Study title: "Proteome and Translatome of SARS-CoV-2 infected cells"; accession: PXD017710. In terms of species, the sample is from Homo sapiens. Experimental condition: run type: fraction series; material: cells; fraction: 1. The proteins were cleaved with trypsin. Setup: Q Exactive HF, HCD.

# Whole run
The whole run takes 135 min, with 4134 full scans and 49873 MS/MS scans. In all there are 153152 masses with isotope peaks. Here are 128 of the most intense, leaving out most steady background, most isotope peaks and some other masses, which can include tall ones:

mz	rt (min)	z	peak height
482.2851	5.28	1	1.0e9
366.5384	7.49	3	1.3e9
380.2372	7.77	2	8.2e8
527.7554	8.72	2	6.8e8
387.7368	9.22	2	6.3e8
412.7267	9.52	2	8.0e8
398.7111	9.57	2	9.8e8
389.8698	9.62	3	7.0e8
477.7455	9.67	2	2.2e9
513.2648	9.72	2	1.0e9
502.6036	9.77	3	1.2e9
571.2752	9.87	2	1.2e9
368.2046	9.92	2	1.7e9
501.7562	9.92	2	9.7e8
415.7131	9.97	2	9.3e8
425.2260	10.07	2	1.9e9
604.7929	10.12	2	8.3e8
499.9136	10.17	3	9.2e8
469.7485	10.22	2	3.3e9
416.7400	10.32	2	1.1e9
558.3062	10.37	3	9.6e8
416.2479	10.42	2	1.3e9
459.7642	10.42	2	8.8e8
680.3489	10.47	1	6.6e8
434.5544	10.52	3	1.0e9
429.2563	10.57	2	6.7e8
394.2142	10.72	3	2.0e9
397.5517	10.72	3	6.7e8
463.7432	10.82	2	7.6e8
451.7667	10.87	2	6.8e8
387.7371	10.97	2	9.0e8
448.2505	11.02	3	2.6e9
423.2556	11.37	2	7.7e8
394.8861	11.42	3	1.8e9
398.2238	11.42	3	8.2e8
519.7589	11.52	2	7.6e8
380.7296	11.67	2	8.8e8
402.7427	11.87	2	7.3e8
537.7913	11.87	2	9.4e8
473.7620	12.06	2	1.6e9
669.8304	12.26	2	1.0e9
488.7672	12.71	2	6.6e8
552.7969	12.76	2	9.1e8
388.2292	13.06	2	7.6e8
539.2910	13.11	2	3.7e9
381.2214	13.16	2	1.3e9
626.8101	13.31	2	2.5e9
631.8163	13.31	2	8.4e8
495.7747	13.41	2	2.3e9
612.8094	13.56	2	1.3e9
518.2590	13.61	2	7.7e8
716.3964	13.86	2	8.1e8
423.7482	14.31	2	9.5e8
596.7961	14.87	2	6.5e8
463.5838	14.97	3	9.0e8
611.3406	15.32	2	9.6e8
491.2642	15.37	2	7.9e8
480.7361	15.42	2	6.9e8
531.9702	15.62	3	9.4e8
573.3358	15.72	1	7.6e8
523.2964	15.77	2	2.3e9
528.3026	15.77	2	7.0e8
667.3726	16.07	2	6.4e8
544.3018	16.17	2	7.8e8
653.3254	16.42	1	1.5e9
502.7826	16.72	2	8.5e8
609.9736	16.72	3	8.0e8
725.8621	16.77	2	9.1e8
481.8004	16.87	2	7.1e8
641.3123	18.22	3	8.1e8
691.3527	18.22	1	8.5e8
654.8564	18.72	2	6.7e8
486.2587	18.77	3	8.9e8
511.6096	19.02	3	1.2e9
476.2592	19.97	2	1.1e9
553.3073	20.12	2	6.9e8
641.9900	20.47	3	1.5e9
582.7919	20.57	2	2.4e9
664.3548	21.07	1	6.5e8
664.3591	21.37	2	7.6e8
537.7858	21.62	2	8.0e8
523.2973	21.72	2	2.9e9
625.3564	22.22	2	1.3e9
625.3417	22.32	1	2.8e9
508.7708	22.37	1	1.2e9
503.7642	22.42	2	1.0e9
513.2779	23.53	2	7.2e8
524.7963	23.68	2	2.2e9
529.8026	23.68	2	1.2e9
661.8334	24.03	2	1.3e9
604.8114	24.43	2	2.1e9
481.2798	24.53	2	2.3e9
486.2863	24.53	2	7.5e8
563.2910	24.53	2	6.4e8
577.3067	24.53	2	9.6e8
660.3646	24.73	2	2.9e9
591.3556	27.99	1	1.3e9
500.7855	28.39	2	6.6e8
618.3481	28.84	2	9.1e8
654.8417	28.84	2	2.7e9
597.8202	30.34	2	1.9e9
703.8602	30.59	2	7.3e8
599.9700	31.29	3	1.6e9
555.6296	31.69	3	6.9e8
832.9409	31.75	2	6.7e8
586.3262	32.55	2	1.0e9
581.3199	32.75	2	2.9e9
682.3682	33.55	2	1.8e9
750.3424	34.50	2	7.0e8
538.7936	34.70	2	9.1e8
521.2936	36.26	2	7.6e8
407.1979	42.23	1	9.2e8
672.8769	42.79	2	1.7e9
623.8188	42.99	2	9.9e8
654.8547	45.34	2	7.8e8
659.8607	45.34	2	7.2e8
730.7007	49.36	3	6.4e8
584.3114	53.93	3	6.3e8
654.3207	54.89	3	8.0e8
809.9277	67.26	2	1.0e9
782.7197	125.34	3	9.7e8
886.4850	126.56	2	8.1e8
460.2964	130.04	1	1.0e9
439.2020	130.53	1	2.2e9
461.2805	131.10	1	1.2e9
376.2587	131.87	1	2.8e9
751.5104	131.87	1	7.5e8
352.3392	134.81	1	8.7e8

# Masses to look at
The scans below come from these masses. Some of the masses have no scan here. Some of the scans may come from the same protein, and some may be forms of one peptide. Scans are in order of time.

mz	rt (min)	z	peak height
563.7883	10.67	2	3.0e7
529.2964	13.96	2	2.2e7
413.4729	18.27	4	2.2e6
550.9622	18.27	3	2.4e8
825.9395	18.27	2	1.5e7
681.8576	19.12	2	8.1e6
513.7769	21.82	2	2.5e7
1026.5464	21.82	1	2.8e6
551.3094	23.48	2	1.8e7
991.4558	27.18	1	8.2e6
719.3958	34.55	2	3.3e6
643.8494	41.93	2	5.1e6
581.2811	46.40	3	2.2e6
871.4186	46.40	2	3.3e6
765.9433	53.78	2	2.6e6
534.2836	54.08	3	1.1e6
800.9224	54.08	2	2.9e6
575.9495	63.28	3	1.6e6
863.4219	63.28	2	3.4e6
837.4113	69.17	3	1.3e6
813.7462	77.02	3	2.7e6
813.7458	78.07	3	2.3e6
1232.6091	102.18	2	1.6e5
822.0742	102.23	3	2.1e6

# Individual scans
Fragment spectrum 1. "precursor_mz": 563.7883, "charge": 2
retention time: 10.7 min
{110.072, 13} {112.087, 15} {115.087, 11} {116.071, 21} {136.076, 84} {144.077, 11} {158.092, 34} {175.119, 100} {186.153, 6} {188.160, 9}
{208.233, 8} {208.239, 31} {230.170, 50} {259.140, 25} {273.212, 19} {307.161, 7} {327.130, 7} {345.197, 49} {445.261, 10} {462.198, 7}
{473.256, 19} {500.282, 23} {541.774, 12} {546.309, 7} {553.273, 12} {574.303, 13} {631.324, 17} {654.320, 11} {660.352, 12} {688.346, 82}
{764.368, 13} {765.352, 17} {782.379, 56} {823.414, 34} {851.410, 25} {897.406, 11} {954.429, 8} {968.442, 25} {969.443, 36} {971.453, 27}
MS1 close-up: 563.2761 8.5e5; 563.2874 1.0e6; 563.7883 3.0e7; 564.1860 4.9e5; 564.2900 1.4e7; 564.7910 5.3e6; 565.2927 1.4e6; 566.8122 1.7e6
Fragment annotation: 175.119 is y1; 553.273 is y5; 654.320 is y6; 782.379 is y7; 345.197 is b1; 473.256 is b2; 574.303 is b3; 631.324 is b4; 688.346 is b5; 851.410 is b6; 158.092 is y1-NH3; 259.140 is y2-NH3; 764.368 is y7-H2O; 765.352 is y7-NH3; 445.261 is a2; 546.309 is a3; 660.352 is a5; 823.414 is a6; 112.087 is R-NH3 immonium; 136.076 is Y immonium; 230.170 is intact tag
ID: [TMT6plex]-DQTGGYTR (confidence 0.99)
Protein: Large ribosomal subunit protein bL17m (MRPL17, Q9NRX2)

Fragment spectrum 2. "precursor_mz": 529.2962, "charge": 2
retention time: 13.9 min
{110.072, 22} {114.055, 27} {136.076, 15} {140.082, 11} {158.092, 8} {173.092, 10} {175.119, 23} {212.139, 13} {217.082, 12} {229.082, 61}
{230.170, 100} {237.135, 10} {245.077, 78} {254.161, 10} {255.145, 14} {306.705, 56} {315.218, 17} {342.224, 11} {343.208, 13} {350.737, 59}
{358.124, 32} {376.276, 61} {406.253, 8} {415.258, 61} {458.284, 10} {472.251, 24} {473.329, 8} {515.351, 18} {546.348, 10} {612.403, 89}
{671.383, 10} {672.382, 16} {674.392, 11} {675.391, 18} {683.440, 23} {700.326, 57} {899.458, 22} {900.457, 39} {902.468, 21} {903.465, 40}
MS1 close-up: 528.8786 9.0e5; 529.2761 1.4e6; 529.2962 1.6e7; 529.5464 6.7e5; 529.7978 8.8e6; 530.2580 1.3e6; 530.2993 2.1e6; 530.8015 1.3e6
Fragment annotation: 376.276 is y1; 350.737 is y4 2+; 415.258 is y5 2+; 114.055 is b1; 229.082 is b2; 358.124 is b3; 515.351 is y2-NH3; 612.403 is y3-NH3; 683.440 is y4-NH3; 342.224 is y4-NH3 2+; 406.253 is y5-H2O 2+; 230.170 is intact tag
ID: [Acetyl]-ADEAPRK[TMT6plex] (confidence 0.98)
Protein: Cullin-4A (CUL4A, Q13619)

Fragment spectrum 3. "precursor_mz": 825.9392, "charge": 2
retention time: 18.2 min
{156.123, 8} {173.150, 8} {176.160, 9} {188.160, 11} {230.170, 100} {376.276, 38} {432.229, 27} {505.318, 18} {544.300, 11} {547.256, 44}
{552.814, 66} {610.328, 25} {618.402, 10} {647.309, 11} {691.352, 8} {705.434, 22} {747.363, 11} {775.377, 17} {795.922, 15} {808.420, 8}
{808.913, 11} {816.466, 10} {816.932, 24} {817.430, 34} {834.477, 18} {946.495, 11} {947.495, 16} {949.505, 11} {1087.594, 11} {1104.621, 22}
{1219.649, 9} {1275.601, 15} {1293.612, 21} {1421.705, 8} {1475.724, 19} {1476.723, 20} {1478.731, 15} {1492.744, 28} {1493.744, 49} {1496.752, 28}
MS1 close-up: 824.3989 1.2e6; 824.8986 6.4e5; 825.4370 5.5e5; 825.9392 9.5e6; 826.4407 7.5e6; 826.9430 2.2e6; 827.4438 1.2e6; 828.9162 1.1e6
Fragment annotation: 376.276 is y1; 505.318 is y2; 618.402 is y3; 705.434 is y4; 834.477 is y5; 1104.621 is y7; 552.814 is y7 2+; 1219.649 is y8; 610.328 is y8 2+; 432.229 is b2; 547.256 is b3; 1275.601 is b9; 816.466 is y5-H2O; 1087.594 is y7-NH3; 544.300 is y7-NH3 2+; 816.932 is precursor-H2O 2+; 817.430 is precursor-NH3 2+; 230.170 is intact tag
ID: [TMT6plex]-SDDNRESLEK[TMT6plex] (confidence 0.99)
Protein: UMP-CMP kinase (CMPK1, P30085)

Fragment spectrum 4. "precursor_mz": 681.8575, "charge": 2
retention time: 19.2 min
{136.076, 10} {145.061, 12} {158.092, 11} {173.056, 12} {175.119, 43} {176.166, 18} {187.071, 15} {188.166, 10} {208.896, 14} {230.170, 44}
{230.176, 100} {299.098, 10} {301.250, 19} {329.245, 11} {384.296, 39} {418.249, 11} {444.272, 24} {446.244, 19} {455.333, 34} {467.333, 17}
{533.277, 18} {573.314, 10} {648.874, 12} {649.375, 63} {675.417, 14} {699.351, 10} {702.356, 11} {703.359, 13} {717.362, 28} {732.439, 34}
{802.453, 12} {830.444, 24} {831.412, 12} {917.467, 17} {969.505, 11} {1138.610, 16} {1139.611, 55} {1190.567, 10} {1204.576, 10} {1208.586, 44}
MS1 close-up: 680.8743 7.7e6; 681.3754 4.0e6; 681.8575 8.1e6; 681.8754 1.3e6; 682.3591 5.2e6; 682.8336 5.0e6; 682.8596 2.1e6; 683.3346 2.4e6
Fragment annotation: 175.119 is y1; 917.467 is y8; 446.244 is b2; 533.277 is b3; 717.362 is b5; 830.444 is b6; 158.092 is y1-NH3; 699.351 is b5-H2O; 418.249 is a2; 802.453 is a6; 230.170 is intact tag
ID: [TMT6plex]-SESPSLTQER (confidence 0.99)
Protein: Fanconi anemia group D2 protein (FANCD2, Q9BXW9)

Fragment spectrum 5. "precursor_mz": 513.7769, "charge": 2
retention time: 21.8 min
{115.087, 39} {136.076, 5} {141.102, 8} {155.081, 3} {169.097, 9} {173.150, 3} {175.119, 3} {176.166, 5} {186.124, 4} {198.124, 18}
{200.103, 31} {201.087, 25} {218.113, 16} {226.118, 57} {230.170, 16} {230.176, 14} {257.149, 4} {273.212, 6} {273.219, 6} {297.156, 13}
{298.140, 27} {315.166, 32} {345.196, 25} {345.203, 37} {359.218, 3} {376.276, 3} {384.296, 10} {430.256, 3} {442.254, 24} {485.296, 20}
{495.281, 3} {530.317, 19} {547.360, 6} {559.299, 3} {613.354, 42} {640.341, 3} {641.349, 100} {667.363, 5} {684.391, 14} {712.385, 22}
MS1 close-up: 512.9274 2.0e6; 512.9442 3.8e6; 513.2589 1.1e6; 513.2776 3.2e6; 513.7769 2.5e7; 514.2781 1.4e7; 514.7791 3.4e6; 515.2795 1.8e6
Fragment annotation: 218.113 is y2; 315.166 is y3; 345.196 is b1; 442.254 is b2; 641.349 is b4; 712.385 is b5; 200.103 is y2-H2O; 201.087 is y2-NH3; 297.156 is y3-H2O; 298.140 is y3-NH3; 495.281 is b3-H2O; 485.296 is a3; 613.354 is a4; 684.391 is a5; 141.102 is internal PA-CO; 169.097 is internal PA; 198.124 is internal PQ-CO; 226.118 is internal PQ; 230.170 is intact tag
ID: [TMT6plex]-DPAQAPQA (confidence 0.95)
Protein: Copine-1 (CPNE1, Q99829)

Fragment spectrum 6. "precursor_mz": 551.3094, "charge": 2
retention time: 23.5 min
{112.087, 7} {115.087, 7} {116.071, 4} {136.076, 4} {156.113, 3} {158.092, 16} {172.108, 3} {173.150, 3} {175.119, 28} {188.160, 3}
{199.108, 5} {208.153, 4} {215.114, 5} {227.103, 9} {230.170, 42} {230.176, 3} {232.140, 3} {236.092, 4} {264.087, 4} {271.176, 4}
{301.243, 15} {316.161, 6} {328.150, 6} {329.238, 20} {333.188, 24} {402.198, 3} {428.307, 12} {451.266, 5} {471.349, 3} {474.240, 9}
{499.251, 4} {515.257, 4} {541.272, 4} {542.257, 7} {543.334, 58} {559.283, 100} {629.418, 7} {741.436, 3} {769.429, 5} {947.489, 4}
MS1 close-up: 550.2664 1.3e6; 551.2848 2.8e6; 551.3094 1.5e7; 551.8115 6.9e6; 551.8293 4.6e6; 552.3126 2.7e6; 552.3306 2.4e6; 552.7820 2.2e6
Fragment annotation: 175.119 is y1; 232.140 is y2; 333.188 is y3; 559.283 is y5; 329.238 is b1; 428.307 is b2; 543.334 is b3; 769.429 is b5; 158.092 is y1-NH3; 215.114 is y2-NH3; 316.161 is y3-NH3; 541.272 is y5-H2O; 542.257 is y5-NH3; 301.243 is a1; 741.436 is a5; 199.108 is internal PE-CO; 227.103 is internal PE; 328.150 is internal PET; 112.087 is R-NH3 immonium; 230.170 is intact tag
ID: [TMT6plex]-VVDPETGR (confidence 0.99)
Protein: Isoform 2 of ADP-ribosylation factor-like protein 6-interacting protein 4 (ARL6IP4, Q66PJ3-2) (or a close relative)

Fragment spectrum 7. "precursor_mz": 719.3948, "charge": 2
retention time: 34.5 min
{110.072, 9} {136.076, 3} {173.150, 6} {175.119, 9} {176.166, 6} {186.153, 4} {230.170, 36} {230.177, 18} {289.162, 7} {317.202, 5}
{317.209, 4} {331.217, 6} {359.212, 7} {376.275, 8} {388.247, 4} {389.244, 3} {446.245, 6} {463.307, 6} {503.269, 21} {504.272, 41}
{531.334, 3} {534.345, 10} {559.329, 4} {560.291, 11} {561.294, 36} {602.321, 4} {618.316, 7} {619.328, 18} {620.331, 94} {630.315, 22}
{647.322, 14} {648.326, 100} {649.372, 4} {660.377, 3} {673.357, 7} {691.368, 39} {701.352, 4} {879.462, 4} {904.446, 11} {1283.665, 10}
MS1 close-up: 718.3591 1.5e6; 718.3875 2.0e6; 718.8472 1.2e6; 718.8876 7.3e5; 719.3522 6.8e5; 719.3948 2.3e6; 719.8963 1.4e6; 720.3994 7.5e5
Fragment annotation: 376.275 is y1; 463.307 is y2; 534.345 is y3; 649.372 is y4; 879.462 is y6; 359.212 is b1; 446.245 is b2; 559.329 is b3; 660.377 is b4; 904.446 is b6; 331.217 is a1; 531.334 is a3; 230.170 is intact tag
ID: [TMT6plex]-ESLTEDASK[TMT6plex] (confidence 0.90)
Protein: Fanconi anemia group D2 protein (FANCD2, Q9BXW9)

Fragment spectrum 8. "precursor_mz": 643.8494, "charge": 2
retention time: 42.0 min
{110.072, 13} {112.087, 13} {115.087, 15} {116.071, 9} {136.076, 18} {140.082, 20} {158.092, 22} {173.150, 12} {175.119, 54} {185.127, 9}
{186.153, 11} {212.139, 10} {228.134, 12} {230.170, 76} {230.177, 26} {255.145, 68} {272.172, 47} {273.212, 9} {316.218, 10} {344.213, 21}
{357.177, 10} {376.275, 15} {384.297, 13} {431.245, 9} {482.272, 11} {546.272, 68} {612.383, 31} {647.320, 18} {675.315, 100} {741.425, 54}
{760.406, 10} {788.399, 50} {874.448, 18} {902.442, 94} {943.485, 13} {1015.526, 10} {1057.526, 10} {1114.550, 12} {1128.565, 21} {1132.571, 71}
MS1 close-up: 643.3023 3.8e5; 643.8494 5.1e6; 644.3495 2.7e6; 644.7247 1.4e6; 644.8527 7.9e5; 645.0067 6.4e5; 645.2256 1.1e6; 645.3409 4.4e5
Fragment annotation: 175.119 is y1; 272.172 is y2; 612.383 is y5; 741.425 is y6; 943.485 is y8; 344.213 is b1; 431.245 is b2; 546.272 is b3; 675.315 is b4; 788.399 is b5; 902.442 is b6; 1015.526 is b7; 158.092 is y1-NH3; 255.145 is y2-NH3; 482.272 is y4-NH3; 316.218 is a1; 647.320 is a4; 760.406 is a5; 874.448 is a6; 228.134 is internal IN; 357.177 is internal EIN; 112.087 is R-NH3 immonium; 230.170 is intact tag
ID: [TMT6plex]-NSDEINIPR (confidence 0.99)
Protein: Fanconi anemia group D2 protein (FANCD2, Q9BXW9)

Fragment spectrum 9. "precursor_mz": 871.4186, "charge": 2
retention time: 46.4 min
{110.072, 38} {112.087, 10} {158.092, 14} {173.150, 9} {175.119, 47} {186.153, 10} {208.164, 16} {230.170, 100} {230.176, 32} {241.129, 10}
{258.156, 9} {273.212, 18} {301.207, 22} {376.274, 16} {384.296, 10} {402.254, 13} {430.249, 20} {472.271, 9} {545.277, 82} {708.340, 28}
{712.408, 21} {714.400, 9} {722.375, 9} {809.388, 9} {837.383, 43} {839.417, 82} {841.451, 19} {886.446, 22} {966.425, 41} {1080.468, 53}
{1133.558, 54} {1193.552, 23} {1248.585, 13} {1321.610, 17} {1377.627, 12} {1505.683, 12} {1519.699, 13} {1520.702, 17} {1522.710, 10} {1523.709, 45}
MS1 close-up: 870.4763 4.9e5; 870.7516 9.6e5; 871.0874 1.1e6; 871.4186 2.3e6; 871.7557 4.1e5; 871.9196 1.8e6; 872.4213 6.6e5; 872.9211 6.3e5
Fragment annotation: 175.119 is y1; 301.207 is b1; 430.249 is b2; 545.277 is b3; 708.340 is b4; 837.383 is b5; 966.425 is b6; 1080.468 is b7; 1193.552 is b8; 1321.610 is b9; 158.092 is y1-NH3; 258.156 is y2-CH4SO; 712.408 is y6-CH4SO; 841.451 is y7-CH4SO; 1133.558 is y9-CH4SO; 1248.585 is y10-CH4SO; 1377.627 is y11-CH4SO; 273.212 is a1; 402.254 is a2; 809.388 is a5; 839.417 is precursor-CH4SO 2+; 112.087 is R-NH3 immonium; 230.170 is intact tag
ID: [TMT6plex]-AEDYEENLQVM[Oxidation]R (confidence 0.99)
Protein: Kinesin-like protein KIF23 (KIF23, Q02241)

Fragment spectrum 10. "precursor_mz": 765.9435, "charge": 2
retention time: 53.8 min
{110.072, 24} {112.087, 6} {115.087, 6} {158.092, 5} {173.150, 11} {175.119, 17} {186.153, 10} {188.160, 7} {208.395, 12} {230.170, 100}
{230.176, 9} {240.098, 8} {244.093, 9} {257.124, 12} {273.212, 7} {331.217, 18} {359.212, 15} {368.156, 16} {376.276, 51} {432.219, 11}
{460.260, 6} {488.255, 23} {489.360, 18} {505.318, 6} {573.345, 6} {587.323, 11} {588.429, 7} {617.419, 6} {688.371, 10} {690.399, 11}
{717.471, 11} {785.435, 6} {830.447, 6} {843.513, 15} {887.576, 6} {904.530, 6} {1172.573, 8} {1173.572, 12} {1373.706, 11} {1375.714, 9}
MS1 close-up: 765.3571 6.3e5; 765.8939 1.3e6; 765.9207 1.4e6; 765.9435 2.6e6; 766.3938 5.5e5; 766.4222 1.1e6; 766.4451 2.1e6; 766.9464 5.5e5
Fragment annotation: 376.276 is y1; 489.360 is y2; 617.419 is y3; 843.513 is y5; 359.212 is b1; 488.255 is b2; 587.323 is b3; 688.371 is b4; 331.217 is a1; 460.260 is a2; 230.170 is intact tag
ID: [TMT6plex]-EEVTPEQLK[TMT6plex] (confidence 0.99)
Protein: Probable U3 small nucleolar RNA-associated protein 11 (UTP11, Q9Y3A2)

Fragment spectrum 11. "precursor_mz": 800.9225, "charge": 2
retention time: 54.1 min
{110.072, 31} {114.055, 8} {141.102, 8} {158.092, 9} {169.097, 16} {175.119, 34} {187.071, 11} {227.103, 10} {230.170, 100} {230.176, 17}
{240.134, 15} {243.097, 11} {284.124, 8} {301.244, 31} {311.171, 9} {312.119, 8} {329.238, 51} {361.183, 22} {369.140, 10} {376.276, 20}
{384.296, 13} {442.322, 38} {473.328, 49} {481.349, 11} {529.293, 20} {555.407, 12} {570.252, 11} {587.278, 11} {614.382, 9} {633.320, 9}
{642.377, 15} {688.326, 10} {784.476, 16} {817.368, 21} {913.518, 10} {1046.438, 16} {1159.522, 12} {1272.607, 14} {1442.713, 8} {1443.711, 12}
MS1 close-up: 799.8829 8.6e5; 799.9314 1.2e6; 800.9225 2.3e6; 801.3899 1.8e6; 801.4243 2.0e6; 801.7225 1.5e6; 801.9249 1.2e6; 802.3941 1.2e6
Fragment annotation: 175.119 is y1; 361.183 is y3; 587.278 is y5; 688.326 is y6; 817.368 is y7; 1046.438 is y10; 1159.522 is y11; 1272.607 is y12; 329.238 is b1; 442.322 is b2; 555.407 is b3; 784.476 is b6; 913.518 is b7; 158.092 is y1-NH3; 570.252 is y5-NH3; 301.244 is a1; 187.071 is internal EG; 227.103 is internal PE; 284.124 is internal PEG; 230.170 is intact tag
ID: [TMT6plex]-VLIGGDETPEGQ[Deamidated]R (confidence 0.98)
Protein: UDP-glucose 6-dehydrogenase (UGDH, O60701)

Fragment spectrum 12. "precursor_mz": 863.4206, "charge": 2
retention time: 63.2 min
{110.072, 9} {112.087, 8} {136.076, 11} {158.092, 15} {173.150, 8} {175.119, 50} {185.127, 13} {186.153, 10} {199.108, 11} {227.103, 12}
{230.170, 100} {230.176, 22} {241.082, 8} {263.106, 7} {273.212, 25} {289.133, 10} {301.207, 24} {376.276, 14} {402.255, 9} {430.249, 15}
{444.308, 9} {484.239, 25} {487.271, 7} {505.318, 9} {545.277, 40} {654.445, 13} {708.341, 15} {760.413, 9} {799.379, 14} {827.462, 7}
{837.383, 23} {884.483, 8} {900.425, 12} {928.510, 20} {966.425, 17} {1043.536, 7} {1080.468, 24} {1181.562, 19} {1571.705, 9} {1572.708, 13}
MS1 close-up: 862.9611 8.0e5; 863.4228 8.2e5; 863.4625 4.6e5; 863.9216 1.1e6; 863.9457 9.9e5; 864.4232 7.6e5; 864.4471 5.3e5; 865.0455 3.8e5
Relative to scan 9, this peptide measures about 16.00 Da lighter. Shared peaks include scan 9's b1, b2, b3, b4, b5, b6, b7 and y1.
Fragment annotation: 175.119 is y1; 760.413 is y6; 1181.562 is y9; 301.207 is b1; 430.249 is b2; 545.277 is b3; 708.341 is b4; 837.383 is b5; 966.425 is b6; 1080.468 is b7; 158.092 is y1-NH3; 289.133 is y2-NH3; 273.212 is a1; 402.255 is a2; 112.087 is R-NH3 immonium; 136.076 is Y immonium; 230.170 is intact tag
ID: [TMT6plex]-AEDYEENLQVMR (confidence 0.99)
Protein: Kinesin-like protein KIF23 (KIF23, Q02241)

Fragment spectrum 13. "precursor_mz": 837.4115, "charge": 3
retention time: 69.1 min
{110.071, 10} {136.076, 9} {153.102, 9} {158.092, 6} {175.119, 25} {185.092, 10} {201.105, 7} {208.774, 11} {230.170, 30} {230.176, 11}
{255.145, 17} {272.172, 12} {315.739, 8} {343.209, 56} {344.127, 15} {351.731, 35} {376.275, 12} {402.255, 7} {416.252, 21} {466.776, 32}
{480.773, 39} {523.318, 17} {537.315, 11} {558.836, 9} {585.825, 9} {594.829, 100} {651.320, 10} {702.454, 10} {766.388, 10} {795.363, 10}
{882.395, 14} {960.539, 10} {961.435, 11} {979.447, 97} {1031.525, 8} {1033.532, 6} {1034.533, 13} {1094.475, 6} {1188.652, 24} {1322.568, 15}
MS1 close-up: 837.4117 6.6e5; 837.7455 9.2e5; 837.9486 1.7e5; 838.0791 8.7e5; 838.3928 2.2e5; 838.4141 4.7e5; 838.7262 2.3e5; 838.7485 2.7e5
Fragment annotation: 175.119 is y1; 272.172 is y2; 343.209 is y3; 795.363 is y7; 882.395 is y8; 979.447 is y9; 1094.475 is y10; 1322.568 is y12; 702.454 is b2; 351.731 is b2 2+; 416.252 is b3 2+; 960.539 is b4; 480.773 is b4 2+; 537.315 is b5 2+; 1188.652 is b6; 594.829 is b6 2+; 766.388 is b9 2+; 158.092 is y1-NH3; 255.145 is y2-NH3; 961.435 is y9-H2O; 585.825 is b6-H2O 2+; 185.092 is internal PS; 344.127 is internal DPM; 136.076 is Y immonium; 230.170 is intact tag
ID: [TMT6plex]-K[TMT6plex]DEELDPMDPSSYSDAPR (confidence 0.99)
Protein: Polyglutamine-binding protein 1 (PQBP1, O60828)

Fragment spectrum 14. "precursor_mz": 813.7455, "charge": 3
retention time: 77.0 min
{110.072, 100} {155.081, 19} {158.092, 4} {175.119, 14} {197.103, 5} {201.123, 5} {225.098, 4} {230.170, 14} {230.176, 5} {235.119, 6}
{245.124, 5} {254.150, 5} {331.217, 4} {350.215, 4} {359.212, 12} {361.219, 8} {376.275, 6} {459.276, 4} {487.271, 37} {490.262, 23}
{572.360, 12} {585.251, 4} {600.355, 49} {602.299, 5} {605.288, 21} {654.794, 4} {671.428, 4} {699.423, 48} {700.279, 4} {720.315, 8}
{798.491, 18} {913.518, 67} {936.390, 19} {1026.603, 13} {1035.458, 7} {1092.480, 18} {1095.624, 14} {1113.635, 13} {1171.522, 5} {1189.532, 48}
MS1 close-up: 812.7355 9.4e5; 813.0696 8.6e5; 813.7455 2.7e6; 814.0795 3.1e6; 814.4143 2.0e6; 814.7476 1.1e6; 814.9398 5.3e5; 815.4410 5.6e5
Fragment annotation: 175.119 is y1; 361.219 is y3; 490.262 is y4; 605.288 is y5; 720.315 is y6; 936.390 is y8; 1035.458 is y9; 1092.480 is y10; 1189.532 is y11; 359.212 is b1; 487.271 is b2; 600.355 is b3; 699.423 is b4; 798.491 is b5; 913.518 is b6; 1026.603 is b7; 1113.635 is b8; 158.092 is y1-NH3; 245.124 is y2-NH3; 1171.522 is y11-H2O; 654.794 is y12-H2O 2+; 1095.624 is b8-H2O; 331.217 is a1; 459.276 is a2; 572.360 is a3; 671.428 is a4; 155.081 is internal PG; 197.103 is internal SH-CO; 201.123 is internal LS; 225.098 is internal SH; 235.119 is internal HP; 254.150 is internal PGV; 585.251 is internal PGVSED; 110.072 is H immonium; 230.170 is intact tag
ID: [TMT6plex]-EQIVVDLSHPGVSEDDQ[Deamidated]VSR (confidence 0.99)
Protein: UDP-glucose 6-dehydrogenase (UGDH, O60701)

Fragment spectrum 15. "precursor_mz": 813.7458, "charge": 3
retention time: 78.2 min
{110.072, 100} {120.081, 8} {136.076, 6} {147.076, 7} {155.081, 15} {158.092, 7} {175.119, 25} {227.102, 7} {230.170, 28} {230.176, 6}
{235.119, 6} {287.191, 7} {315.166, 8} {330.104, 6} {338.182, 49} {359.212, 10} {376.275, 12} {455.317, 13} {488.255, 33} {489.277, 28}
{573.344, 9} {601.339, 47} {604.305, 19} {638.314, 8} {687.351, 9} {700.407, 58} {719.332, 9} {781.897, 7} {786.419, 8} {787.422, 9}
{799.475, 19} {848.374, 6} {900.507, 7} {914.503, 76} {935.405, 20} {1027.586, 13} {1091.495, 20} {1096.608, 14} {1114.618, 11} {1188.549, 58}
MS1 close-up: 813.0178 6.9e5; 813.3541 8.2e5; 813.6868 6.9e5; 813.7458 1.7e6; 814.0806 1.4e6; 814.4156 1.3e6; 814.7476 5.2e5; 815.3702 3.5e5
Fragment annotation: 175.119 is y1; 489.277 is y4; 604.305 is y5; 719.332 is y6; 848.374 is y7; 935.405 is y8; 1091.495 is y10; 1188.549 is y11; 359.212 is b1; 488.255 is b2; 601.339 is b3; 700.407 is b4; 799.475 is b5; 914.503 is b6; 1027.586 is b7; 1114.618 is b8; 158.092 is y1-NH3; 1096.608 is b8-H2O; 787.422 is b13-H2O 2+; 573.344 is a3; 155.081 is internal PG; 235.119 is internal HP; 315.166 is internal QVS; 338.182 is internal LSH; 110.072 is H immonium; 230.170 is intact tag
ID: [TMT6plex]-EQ[Deamidated]IVVDLSHPGVSEDDQVSR (confidence 0.99)
Protein: UDP-glucose 6-dehydrogenase (UGDH, O60701)

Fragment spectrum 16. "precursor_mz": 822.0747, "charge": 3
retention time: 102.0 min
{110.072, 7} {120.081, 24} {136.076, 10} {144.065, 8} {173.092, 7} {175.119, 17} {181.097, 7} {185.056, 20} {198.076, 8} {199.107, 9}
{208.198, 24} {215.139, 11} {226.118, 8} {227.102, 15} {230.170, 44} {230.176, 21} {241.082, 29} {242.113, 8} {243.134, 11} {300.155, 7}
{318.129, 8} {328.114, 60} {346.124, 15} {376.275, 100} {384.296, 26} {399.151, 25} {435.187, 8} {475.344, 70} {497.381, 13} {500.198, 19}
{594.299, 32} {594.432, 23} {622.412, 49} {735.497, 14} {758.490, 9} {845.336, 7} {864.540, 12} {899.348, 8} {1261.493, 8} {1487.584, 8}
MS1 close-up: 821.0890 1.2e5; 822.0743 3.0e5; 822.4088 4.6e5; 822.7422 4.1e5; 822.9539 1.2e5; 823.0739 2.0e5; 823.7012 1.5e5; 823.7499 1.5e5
Fragment annotation: 376.275 is y1; 475.344 is y2; 622.412 is y3; 735.497 is y4; 864.540 is y5; 144.065 is b1; 346.124 is b3; 1261.493 is b12; 1487.584 is b14; 241.082 is b2-H2O; 328.114 is b3-H2O; 399.151 is b4-H2O; 500.198 is b5-H2O; 318.129 is a3; 173.092 is internal AT; 199.107 is internal PE-CO; 215.139 is internal EI-CO; 227.102 is internal PE; 243.134 is internal EI; 120.081 is F immonium; 230.170 is intact tag
ID: [Acetyl]-TDSATANGDDRDPEIELFVK[TMT6plex] (confidence 0.90)
Protein: Isoform 1 of Chloride intracellular channel protein 5 (CLIC5, Q9NZA1-2)

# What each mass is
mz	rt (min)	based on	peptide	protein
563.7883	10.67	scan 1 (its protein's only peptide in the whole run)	[TMT6plex]-DQTGGYTR	MRPL17 (rests on one peptide)
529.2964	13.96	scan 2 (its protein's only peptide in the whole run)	[Acetyl]-ADEAPRK[TMT6plex]	CUL4A (rests on one peptide)
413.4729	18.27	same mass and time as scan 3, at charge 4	[TMT6plex]-SDDNRESLEK[TMT6plex]	CMPK1
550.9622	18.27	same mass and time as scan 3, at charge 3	[TMT6plex]-SDDNRESLEK[TMT6plex]	CMPK1
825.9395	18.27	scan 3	[TMT6plex]-SDDNRESLEK[TMT6plex]	CMPK1
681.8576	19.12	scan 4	[TMT6plex]-SESPSLTQER	FANCD2
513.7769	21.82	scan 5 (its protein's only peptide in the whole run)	[TMT6plex]-DPAQAPQA	CPNE1 (rests on one peptide)
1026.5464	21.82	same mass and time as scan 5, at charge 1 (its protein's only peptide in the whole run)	[TMT6plex]-DPAQAPQA	CPNE1 (rests on one peptide)
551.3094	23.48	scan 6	[TMT6plex]-VVDPETGR	ARL6IP4 (or a close relative)
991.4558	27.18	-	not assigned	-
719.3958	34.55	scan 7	[TMT6plex]-ESLTEDASK[TMT6plex]	FANCD2
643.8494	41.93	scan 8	[TMT6plex]-NSDEINIPR	FANCD2
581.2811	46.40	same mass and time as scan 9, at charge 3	[TMT6plex]-AEDYEENLQVM[Oxidation]R	KIF23
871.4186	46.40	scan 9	[TMT6plex]-AEDYEENLQVM[Oxidation]R	KIF23
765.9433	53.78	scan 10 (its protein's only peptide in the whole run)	[TMT6plex]-EEVTPEQLK[TMT6plex]	UTP11 (rests on one peptide)
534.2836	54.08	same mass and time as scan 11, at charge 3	[TMT6plex]-VLIGGDETPEGQ[Deamidated]R	UGDH
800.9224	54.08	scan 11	[TMT6plex]-VLIGGDETPEGQ[Deamidated]R	UGDH
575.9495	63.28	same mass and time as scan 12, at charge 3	[TMT6plex]-AEDYEENLQVMR	KIF23
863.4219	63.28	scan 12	[TMT6plex]-AEDYEENLQVMR	KIF23
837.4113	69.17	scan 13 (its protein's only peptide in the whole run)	[TMT6plex]-K[TMT6plex]DEELDPMDPSSYSDAPR	PQBP1 (rests on one peptide)
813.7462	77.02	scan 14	[TMT6plex]-EQIVVDLSHPGVSEDDQ[Deamidated]VSR	UGDH
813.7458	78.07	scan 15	[TMT6plex]-EQ[Deamidated]IVVDLSHPGVSEDDQVSR	UGDH
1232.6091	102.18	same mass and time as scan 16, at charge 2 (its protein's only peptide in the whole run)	[Acetyl]-TDSATANGDDRDPEIELFVK[TMT6plex]	CLIC5 (rests on one peptide)
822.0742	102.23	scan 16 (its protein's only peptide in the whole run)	[Acetyl]-TDSATANGDDRDPEIELFVK[TMT6plex]	CLIC5 (rests on one peptide)

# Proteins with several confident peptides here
- Scans 4, 7 and 8: 3 peptides of Fanconi anemia group D2 protein (FANCD2, Q9BXW9). These scans cover residues 14-22, 166-174 and 590-599 of its 1451 residues.
- Scans 11, 14 and 15: 2 peptides of UDP-glucose 6-dehydrogenase (UGDH, O60701). These scans cover residues 178-190 and 374-393 of its 494 residues.